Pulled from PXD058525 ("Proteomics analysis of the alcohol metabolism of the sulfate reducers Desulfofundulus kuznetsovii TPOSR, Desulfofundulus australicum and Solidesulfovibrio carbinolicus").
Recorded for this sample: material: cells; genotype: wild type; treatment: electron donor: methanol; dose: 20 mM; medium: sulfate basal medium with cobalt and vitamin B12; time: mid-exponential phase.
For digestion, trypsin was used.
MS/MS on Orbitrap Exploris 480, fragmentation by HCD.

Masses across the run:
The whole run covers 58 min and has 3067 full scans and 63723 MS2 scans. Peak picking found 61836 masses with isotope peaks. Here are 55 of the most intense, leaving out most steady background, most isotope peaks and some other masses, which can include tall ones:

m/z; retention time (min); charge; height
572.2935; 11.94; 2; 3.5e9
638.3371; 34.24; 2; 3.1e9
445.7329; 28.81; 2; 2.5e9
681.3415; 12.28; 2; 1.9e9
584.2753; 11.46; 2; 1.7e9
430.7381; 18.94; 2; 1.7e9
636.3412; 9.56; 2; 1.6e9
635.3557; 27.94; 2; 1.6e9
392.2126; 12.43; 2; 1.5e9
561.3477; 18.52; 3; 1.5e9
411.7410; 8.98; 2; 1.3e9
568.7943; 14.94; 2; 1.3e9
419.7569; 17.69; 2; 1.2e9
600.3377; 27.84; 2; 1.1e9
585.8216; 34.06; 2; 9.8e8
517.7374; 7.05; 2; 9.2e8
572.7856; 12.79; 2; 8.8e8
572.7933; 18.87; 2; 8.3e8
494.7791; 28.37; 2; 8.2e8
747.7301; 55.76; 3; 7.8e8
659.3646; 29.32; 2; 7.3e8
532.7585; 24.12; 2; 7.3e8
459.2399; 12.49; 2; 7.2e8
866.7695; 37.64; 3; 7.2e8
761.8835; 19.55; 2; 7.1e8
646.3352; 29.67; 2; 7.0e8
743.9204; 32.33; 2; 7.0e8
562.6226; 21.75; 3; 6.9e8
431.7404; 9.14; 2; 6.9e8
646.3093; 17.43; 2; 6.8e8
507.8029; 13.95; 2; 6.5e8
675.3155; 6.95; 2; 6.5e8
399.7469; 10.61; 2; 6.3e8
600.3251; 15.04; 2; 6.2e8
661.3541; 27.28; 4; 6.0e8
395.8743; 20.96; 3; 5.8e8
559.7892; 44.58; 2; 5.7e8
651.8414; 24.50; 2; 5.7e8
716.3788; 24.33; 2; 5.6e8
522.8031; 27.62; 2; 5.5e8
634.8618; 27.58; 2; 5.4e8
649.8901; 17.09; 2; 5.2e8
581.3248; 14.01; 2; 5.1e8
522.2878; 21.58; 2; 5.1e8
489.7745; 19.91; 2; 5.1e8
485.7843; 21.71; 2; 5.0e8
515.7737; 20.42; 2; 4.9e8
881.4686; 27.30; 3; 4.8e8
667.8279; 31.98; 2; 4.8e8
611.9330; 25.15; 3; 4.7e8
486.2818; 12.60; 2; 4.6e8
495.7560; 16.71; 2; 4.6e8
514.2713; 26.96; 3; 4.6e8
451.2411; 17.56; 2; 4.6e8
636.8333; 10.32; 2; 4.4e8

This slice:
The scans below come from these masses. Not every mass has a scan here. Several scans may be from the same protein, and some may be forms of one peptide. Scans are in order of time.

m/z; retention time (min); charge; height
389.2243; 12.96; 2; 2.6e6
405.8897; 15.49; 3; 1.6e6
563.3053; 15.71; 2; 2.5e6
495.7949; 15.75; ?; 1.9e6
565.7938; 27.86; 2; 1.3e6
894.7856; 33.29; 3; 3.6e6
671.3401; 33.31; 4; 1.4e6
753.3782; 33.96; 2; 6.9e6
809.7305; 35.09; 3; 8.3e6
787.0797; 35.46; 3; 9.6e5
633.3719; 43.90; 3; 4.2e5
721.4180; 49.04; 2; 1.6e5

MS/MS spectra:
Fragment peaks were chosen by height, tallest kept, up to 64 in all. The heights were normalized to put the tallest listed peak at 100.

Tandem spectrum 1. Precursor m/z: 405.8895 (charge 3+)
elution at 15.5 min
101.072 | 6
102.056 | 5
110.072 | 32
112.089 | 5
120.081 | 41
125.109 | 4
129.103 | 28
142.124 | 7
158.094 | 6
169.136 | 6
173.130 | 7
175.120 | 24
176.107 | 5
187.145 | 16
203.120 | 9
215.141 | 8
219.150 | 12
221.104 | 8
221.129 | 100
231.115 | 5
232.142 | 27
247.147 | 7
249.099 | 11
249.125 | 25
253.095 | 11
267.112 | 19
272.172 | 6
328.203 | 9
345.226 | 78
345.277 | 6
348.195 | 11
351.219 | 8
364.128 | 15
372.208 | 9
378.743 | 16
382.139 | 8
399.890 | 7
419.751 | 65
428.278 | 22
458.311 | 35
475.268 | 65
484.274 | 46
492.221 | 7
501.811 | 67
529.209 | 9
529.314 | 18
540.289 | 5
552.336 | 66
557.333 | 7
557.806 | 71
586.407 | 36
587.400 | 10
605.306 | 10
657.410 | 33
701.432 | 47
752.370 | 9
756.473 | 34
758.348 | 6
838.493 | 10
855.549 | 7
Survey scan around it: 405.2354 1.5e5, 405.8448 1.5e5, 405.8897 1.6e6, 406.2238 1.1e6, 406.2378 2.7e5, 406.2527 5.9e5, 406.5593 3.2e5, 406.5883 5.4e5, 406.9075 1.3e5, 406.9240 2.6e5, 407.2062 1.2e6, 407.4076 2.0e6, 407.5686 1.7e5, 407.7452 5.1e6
Labelled peaks:
mz,ion
175.120,y1
232.142,y2
345.226,y3
458.311,y4
586.407,y5
701.432,y6
351.219,y6++
838.493,y7
419.751,y7++
484.274,y8++
557.806,y9++
372.208,y9+++
249.125,b2
758.348,b6
158.094,y1-NH3
328.203,y3-NH3
475.268,y8-H2O++
231.115,b2-H2O
221.129,a2
399.890,precursor-H2O+++
249.099,int EH-H2O
253.095,int HD
267.112,int EH
364.128,int EHD-H2O
382.139,int EHD
529.209,int FEHD
102.056,immonium E
110.072,immonium H
112.089,immonium R-NH3
120.081,immonium F
Peptide call: TFEHDKILGR [99%]
Protein: D-glycero-beta-D-manno-heptose 1-phosphate adenylyltransferase (rfaE2, A0A4P6HK92, Solidesulfovibrio carbinolicus)
Likely also present: LTFVVKEKPR, 3+, precursor 406.25. Ions: b2 215.141, y2 272.172, y4 529.314, y5 657.410, y6 756.473, y7 855.549

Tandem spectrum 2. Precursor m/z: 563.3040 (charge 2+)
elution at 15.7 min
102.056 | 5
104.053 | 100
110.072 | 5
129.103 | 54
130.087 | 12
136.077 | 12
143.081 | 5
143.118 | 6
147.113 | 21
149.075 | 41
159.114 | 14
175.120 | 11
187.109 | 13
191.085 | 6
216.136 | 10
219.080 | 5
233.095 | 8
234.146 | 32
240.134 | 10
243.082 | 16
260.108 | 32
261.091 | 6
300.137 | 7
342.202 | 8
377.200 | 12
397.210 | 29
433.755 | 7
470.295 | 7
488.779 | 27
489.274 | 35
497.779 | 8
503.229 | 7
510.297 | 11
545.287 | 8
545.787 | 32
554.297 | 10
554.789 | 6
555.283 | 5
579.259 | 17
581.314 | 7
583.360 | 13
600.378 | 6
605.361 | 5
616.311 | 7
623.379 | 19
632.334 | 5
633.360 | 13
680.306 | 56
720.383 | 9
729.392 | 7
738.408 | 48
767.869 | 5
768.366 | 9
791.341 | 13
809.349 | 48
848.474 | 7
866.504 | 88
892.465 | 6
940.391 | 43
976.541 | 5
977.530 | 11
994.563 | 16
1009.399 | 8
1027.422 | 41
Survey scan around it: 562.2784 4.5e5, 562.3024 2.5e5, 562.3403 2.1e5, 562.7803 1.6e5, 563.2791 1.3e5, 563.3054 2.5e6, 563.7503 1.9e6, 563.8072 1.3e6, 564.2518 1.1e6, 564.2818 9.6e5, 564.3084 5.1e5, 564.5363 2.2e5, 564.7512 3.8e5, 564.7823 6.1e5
Labelled peaks:
mz,ion
147.113,y1
234.146,y2
397.210,y3
510.297,y4
623.379,y5
738.408,y6
866.504,y7
433.755,y7++
994.563,y8
260.108,b2
503.229,b4
616.311,b5
892.465,b7
129.103,y1-H2O
130.087,y1-NH3
216.136,y2-H2O
977.530,y8-NH3
488.779,y8-H2O++
489.274,y8-NH3++
243.082,b2-NH3
554.297,precursor-H2O++
554.789,precursor-NH3++
342.202,int DLL
104.053,immonium M
136.077,immonium Y
Peptide call: MQKDLLYSK [99%]
Protein: Glycine cleavage system H protein (gcvH, A0A4P6HLP6, Solidesulfovibrio carbinolicus)
Likely also present: VSMETSDAMR, 2+, precursor 563.75. Ions: y1 175.120, b2 187.109, y3 377.200, y5 579.259, y6 680.306, y7 809.349, y8 940.391, y9 1027.422

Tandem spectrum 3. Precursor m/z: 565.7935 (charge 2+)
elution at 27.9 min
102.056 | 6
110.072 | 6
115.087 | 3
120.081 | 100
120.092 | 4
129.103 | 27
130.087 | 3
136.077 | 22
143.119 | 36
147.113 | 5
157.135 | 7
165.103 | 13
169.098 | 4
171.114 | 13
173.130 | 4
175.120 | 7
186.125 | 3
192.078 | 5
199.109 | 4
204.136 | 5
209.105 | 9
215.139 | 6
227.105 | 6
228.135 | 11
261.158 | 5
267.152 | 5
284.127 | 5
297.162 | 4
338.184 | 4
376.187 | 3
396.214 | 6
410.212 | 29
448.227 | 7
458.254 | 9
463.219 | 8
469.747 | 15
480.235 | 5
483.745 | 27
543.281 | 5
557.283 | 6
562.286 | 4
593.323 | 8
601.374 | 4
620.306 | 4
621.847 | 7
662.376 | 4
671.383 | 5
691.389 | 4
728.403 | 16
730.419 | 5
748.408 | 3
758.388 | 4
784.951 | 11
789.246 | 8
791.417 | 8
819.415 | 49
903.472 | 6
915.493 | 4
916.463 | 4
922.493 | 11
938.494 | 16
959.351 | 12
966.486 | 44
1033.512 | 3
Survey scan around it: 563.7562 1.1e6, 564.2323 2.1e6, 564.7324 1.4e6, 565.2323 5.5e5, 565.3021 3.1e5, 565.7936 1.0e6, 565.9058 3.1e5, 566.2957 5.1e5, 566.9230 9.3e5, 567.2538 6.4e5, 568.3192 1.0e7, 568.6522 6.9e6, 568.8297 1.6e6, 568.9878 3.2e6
Labelled peaks: nothing assigned
Peptide call: not identified

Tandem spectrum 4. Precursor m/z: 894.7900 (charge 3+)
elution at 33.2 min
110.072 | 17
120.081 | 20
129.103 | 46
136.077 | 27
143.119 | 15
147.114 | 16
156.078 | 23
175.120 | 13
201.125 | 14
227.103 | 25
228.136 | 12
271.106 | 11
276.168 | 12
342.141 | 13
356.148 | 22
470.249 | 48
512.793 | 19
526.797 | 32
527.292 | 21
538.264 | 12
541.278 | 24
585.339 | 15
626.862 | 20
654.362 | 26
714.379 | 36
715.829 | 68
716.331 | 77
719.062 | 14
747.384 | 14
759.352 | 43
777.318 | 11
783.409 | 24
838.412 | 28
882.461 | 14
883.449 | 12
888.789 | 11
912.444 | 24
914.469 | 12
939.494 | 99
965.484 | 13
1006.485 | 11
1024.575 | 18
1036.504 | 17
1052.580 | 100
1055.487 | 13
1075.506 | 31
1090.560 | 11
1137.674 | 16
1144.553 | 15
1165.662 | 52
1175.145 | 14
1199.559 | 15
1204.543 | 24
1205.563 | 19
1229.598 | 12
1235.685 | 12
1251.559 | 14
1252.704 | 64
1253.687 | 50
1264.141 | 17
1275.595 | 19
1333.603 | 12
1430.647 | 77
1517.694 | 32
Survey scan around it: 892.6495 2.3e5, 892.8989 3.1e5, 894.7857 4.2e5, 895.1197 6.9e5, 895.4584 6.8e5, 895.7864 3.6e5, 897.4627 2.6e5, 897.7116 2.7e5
Labelled peaks:
mz,ion
156.078,y1
271.106,y2
342.141,y3
541.278,y5
654.362,y6
783.409,y7
912.444,y8
1075.506,y9
538.264,y9++
1204.543,y10
1333.603,y11
1430.647,y12
715.829,y12++
1517.694,y13
759.352,y13++
585.339,b5
714.379,b6
882.461,b8
939.494,b9
470.249,b9++
1052.580,b10
526.797,b10++
1165.662,b11
1252.704,b12
626.862,b12++
1264.141,b23++
1205.563,y22-NH3++
120.081,b2-NH3++
1235.685,b12-NH3
1006.485,b18-NH3++
1137.674,a11
888.789,precursor-H2O+++
201.125,int LS
227.103,int EP
356.148,int PEE
110.072,immonium H
136.077,immonium Y
716.331,y12++ isotope
Peptide call: VRLTDEPAGLLSPEEYEELAKADH [99%]
Protein: Glycine cleavage system H protein (gcvH, A0A4P6HLP6, Solidesulfovibrio carbinolicus)

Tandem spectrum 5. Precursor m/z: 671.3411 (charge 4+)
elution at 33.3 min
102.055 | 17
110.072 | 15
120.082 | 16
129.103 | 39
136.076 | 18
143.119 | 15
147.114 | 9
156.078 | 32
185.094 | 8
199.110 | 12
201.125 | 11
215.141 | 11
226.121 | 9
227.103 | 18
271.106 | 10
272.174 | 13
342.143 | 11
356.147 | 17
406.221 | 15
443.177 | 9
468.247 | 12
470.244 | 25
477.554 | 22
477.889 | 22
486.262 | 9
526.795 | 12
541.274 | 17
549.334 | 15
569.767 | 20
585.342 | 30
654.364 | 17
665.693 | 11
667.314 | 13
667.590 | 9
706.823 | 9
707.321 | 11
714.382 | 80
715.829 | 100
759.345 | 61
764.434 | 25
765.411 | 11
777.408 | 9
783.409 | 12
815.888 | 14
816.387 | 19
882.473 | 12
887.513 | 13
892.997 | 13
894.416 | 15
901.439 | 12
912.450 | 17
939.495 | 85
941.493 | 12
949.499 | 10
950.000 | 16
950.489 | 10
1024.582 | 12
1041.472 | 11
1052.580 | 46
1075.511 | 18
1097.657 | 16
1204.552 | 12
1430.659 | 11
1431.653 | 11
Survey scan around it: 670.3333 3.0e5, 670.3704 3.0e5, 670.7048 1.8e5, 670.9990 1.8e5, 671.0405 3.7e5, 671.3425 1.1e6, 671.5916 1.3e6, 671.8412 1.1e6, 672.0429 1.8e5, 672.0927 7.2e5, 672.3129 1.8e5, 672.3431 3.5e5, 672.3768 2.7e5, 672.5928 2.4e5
Same neutral mass as scan 4, in a different charge state and at about the same time. The peaks in common include that scan's y6, y7, y8, y9, y10, y12, y12++ and y13++.
Labelled peaks:
mz,ion
156.078,y1
271.106,y2
342.143,y3
470.244,y4
541.274,y5
654.364,y6
783.409,y7
912.450,y8
1075.511,y9
1204.552,y10
667.314,y11++
1430.659,y12
715.829,y12++
477.554,y12+++
759.345,y13++
815.888,y14++
585.342,b5
714.382,b6
406.221,b7++
882.473,b8
939.495,b9
1052.580,b10
526.795,b10++
950.489,b17++
706.823,y12-H2O++
707.321,y12-NH3++
120.082,b2-NH3++
1024.582,a10
185.094,int SP
199.110,int EP-CO
201.125,int LS
215.141,int LT
226.121,int PAG
227.103,int EP
356.147,int PEE
443.177,int TDEP
102.055,immonium E
110.072,immonium H
136.076,immonium Y
477.889,y12+++ isotope
816.387,y14++ isotope
1431.653,y12 isotope
Peptide call: VRLTDEPAGLLSPEEYEELAKADH [99%]
Protein: Glycine cleavage system H protein (gcvH, A0A4P6HLP6, Solidesulfovibrio carbinolicus)

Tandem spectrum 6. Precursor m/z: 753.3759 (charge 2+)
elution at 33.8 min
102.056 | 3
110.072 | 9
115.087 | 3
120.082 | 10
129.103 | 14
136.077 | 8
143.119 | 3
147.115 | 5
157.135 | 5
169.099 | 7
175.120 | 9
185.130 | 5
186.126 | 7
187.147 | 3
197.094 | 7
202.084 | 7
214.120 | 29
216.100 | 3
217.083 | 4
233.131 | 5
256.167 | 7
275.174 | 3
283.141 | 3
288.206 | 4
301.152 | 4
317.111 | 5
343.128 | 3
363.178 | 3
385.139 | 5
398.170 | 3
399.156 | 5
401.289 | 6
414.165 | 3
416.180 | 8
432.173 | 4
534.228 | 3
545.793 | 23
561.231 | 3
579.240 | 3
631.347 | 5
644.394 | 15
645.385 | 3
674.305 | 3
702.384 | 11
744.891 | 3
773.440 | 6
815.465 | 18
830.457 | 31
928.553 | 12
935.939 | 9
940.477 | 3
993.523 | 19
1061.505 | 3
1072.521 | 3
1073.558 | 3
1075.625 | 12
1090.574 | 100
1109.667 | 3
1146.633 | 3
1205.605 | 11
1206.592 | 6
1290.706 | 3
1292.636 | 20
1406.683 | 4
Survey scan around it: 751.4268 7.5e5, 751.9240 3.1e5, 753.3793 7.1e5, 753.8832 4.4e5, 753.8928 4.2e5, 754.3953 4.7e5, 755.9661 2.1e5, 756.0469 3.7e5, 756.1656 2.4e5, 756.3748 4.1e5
Labelled peaks:
mz,ion
175.120,y1
288.206,y2
401.289,y3
644.394,y5
773.440,y6
830.457,y7
993.523,y8
1090.574,y9
545.793,y9++
1205.605,y10
1292.636,y11
1406.683,y12
214.120,b2
301.152,b3
416.180,b4
1073.558,y9-NH3
197.094,b2-NH3
283.141,b3-H2O
398.170,b4-H2O
399.156,b4-NH3
186.126,a2
202.084,int NS
317.111,int NSD
414.165,int NSDP
102.056,immonium E
136.077,immonium Y
Peptide call: VNSDPYGEGWLIR [99%]
Protein: Glycine cleavage system H protein (gcvH, A0A4P6HLP6, Solidesulfovibrio carbinolicus)
Likely also present: TDSGAFLLAENIGAK, 2+, precursor 753.90. Ions: y1 147.115, b2 217.083, y3 275.174, b5 432.173, y6 631.347, y7 702.384, y8 815.465, y9 928.553, y10 1075.625

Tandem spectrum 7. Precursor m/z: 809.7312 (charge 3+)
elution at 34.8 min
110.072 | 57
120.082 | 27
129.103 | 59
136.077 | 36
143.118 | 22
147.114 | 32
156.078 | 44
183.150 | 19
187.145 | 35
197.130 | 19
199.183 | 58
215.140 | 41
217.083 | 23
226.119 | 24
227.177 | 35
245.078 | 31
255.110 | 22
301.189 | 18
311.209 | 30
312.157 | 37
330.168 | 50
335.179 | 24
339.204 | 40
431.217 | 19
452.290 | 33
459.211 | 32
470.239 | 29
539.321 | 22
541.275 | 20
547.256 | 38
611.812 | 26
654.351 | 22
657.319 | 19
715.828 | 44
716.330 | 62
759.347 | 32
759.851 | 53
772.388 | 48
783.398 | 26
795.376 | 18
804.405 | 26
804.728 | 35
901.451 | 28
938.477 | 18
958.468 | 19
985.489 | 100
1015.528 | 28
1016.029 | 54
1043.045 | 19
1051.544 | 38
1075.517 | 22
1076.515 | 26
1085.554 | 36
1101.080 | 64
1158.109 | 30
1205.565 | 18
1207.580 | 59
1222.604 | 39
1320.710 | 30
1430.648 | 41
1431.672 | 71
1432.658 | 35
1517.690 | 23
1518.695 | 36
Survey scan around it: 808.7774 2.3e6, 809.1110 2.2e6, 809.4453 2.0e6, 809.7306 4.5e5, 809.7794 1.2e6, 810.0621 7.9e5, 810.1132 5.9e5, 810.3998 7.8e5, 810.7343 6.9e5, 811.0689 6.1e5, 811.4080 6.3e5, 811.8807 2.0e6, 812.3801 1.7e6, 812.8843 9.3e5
Relative to scan 5, the neutral mass is about 255.16 Da lighter. The peaks in common include scan 5's y1, y4, y5, y7, y9, y12, y12++ and y13++. Shifted by that mass: scan 5's b6 to 459.211 (b4 here).
Labelled peaks:
mz,ion
156.078,y1
470.239,y4
541.275,y5
783.398,y7
1075.517,y9
1430.648,y12
715.828,y12++
1517.690,y13
759.347,y13++
215.140,b2
330.168,b3
459.211,b4
197.130,b2-H2O
312.157,b3-H2O
187.145,a2
431.217,a4
226.119,int PAG
339.204,int PAGL
452.290,int PAGLL
539.321,int PAGLLS
110.072,immonium H
136.077,immonium Y
716.330,y12++ isotope
759.851,y13++ isotope
1076.515,y9 isotope
1518.695,y13 isotope
Peptide call: LTDEPAGLLSPEEYEELAKADH [99%]
Protein: Glycine cleavage system H protein (gcvH, A0A4P6HLP6, Solidesulfovibrio carbinolicus)
Likely also present: DRPWVGVQFHPESVFTPDGMK, 3+, precursor 810.40. Ions: y1 147.114, y3 335.179, y5 547.256, y7 795.376, b9 1085.554, y11 1207.580

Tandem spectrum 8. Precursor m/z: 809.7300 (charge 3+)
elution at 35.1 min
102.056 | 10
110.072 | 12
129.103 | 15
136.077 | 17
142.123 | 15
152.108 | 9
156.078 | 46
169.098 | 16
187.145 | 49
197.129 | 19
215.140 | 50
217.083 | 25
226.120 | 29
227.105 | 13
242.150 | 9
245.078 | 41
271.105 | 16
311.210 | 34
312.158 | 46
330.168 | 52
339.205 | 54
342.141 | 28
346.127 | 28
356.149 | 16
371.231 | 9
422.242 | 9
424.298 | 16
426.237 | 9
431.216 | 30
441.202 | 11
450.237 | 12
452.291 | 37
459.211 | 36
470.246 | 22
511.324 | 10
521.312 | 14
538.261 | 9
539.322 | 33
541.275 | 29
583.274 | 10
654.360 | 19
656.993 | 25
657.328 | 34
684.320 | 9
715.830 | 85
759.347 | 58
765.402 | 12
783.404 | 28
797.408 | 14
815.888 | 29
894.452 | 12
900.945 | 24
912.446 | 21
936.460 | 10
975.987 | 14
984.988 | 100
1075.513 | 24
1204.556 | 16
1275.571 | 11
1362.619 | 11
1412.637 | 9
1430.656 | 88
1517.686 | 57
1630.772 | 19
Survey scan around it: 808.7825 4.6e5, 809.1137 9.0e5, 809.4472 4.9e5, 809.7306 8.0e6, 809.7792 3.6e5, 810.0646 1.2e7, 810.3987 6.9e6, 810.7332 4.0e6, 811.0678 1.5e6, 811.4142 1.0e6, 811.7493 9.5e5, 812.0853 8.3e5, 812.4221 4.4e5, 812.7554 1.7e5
The same precursor as scan 7 and at about the same time. The peaks in common include scan 7's y1, y5, y7, y9, y12, y12++, y13 and y13++.
Labelled peaks:
mz,ion
156.078,y1
271.105,y2
342.141,y3
541.275,y5
654.360,y6
783.404,y7
912.446,y8
1075.513,y9
538.261,y9++
1204.556,y10
1430.656,y12
715.830,y12++
1517.686,y13
759.347,y13++
1630.772,y14
815.888,y14++
900.945,y16++
936.460,y17++
984.988,y18++
215.140,b2
330.168,b3
459.211,b4
684.320,b7
797.408,b8
1412.637,y12-H2O
975.987,y18-H2O++
197.129,b2-H2O
312.158,b3-H2O
441.202,b4-H2O
187.145,a2
431.216,a4
169.098,int PA
217.083,int TD
226.120,int PAG
227.105,int EP
242.150,int AGL
245.078,int DE
339.205,int PAGL
346.127,int TDE
356.149,int PEE
371.231,int GLLS
452.291,int PAGLL
539.322,int PAGLLS
102.056,immonium E
110.072,immonium H
136.077,immonium Y
Peptide call: LTDEPAGLLSPEEYEELAKADH [99%]
Protein: Glycine cleavage system H protein (gcvH, A0A4P6HLP6, Solidesulfovibrio carbinolicus)

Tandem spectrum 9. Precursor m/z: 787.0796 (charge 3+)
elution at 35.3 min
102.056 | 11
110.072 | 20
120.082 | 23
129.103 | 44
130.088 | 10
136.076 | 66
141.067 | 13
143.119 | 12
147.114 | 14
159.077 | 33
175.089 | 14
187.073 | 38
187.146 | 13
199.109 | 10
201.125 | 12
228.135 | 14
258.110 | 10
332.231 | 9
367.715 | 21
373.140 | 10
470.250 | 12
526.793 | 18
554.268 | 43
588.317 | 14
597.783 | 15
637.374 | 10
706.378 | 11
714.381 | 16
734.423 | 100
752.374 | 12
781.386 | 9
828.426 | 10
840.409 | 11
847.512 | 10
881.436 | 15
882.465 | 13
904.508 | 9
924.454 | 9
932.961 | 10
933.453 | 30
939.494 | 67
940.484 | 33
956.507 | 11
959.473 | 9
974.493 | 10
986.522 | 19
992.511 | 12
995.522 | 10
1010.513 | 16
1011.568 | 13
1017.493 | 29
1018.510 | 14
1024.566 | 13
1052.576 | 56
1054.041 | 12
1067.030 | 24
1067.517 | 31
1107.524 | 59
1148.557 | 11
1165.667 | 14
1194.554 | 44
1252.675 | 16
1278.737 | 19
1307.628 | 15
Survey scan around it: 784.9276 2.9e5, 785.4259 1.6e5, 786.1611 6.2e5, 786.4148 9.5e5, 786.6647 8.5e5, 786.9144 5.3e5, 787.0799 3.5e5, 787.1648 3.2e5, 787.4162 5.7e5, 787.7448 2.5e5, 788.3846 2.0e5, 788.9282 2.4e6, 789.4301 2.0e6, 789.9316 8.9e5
Against scan 5, this peptide measures about 323.12 Da lighter. The peaks in common include scan 5's b6, b8, b9, b10 and b10++. Shifted by that mass, divided by the ion's charge: that scan's y10 to 881.436 (y7 here), y12 to 1107.524 (y9 here), y12++ to 554.268 (y9++ here), y13++ to 597.783 (y10++ here).
Labelled peaks:
mz,ion
147.114,y1
752.374,y6
881.436,y7
1107.524,y9
554.268,y9++
1194.554,y10
597.783,y10++
1307.628,y11
714.381,b6
882.465,b8
939.494,b9
470.250,b9++
1052.576,b10
526.793,b10++
1165.667,b11
1252.675,b12
129.103,y1-H2O
130.088,y1-NH3
201.125,y2-NH3
102.056,immonium E
136.076,immonium Y
Peptide call: VRLTDEPAGLLSPEEYEELAK [90%]
Protein: Glycine cleavage system H protein (gcvH, A0A4P6HLP6, Solidesulfovibrio carbinolicus)

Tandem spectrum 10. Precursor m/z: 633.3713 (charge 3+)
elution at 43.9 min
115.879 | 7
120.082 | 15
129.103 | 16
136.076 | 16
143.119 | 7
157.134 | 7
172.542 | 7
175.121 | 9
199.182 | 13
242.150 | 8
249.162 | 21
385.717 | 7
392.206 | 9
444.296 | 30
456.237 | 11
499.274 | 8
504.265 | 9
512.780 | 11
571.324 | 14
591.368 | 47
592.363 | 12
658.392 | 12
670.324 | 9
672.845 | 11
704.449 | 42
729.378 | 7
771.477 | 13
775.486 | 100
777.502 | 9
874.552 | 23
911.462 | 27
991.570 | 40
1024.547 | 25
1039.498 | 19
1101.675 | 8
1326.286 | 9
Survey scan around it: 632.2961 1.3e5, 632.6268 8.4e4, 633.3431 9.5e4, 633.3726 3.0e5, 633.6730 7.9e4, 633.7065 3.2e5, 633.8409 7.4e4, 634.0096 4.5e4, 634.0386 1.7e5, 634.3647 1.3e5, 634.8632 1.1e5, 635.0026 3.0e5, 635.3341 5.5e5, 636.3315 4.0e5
Labelled peaks:
mz,ion
175.121,y1
444.296,y4
591.368,y5
704.449,y6
775.486,y7
874.552,y8
1101.675,y10
242.150,b3
571.324,b6
911.462,b9
456.237,b9++
1024.547,b10
512.780,b10++
504.265,b10-NH3++
120.082,immonium F
Peptide call: GALSKNPENLVALFGLVR [99%]
Protein: Uncharacterized protein (C3Y92_19355, A0A4P6I5D8, Solidesulfovibrio carbinolicus)

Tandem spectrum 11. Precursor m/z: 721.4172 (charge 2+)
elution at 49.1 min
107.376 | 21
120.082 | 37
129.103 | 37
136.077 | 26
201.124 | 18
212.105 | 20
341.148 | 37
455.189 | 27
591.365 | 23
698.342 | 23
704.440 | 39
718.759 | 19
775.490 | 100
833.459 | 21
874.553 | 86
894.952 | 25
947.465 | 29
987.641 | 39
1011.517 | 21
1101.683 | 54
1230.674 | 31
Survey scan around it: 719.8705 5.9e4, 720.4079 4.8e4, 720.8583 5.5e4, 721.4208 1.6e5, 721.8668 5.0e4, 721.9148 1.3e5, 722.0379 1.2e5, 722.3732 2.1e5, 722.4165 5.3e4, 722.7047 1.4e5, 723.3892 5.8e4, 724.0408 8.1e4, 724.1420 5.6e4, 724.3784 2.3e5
Relative to scan 10, the neutral mass is about 456.27 Da lighter. Shared peaks include scan 10's y5, y6, y7, y8 and y10. Moved by the same mass: that scan's b9 to 455.189 (b4 here).
Labelled peaks:
mz,ion
591.365,y5
704.440,y6
775.490,y7
874.553,y8
987.641,y9
1101.683,y10
212.105,b2
341.148,b3
455.189,b4
833.459,b8-H2O
120.082,immonium F
Peptide call: NPENLVALFGLVR [99%]
Protein: Uncharacterized protein (C3Y92_19355, A0A4P6I5D8, Solidesulfovibrio carbinolicus)

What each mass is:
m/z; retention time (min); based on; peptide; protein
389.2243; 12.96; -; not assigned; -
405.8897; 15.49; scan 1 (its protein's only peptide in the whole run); TFEHDKILGR; rfaE2 (rests on one peptide)
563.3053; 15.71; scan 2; MQKDLLYSK; gcvH
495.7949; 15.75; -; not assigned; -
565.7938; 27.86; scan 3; not assigned; -
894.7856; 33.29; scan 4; VRLTDEPAGLLSPEEYEELAKADH; gcvH
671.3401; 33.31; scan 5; VRLTDEPAGLLSPEEYEELAKADH; gcvH
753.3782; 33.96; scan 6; VNSDPYGEGWLIR; gcvH
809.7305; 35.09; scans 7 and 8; LTDEPAGLLSPEEYEELAKADH; gcvH
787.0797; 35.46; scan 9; VRLTDEPAGLLSPEEYEELAK; gcvH
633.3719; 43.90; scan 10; GALSKNPENLVALFGLVR; Uncharacterized protein (A0A4P6I5D8)
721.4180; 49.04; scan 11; NPENLVALFGLVR; Uncharacterized protein (A0A4P6I5D8)

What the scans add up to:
- Scans 2, 4, 5, 6, 7, 8 and 9: 5 peptides of Glycine cleavage system H protein (gcvH, A0A4P6HLP6, Solidesulfovibrio carbinolicus). These scans cover residues 1-9 and 88-124 of its 124 residues.
- Scans 10 and 11: 2 peptides of Uncharacterized protein (C3Y92_19355, A0A4P6I5D8, Solidesulfovibrio carbinolicus). These scans cover residues 99-116 of its 190 residues.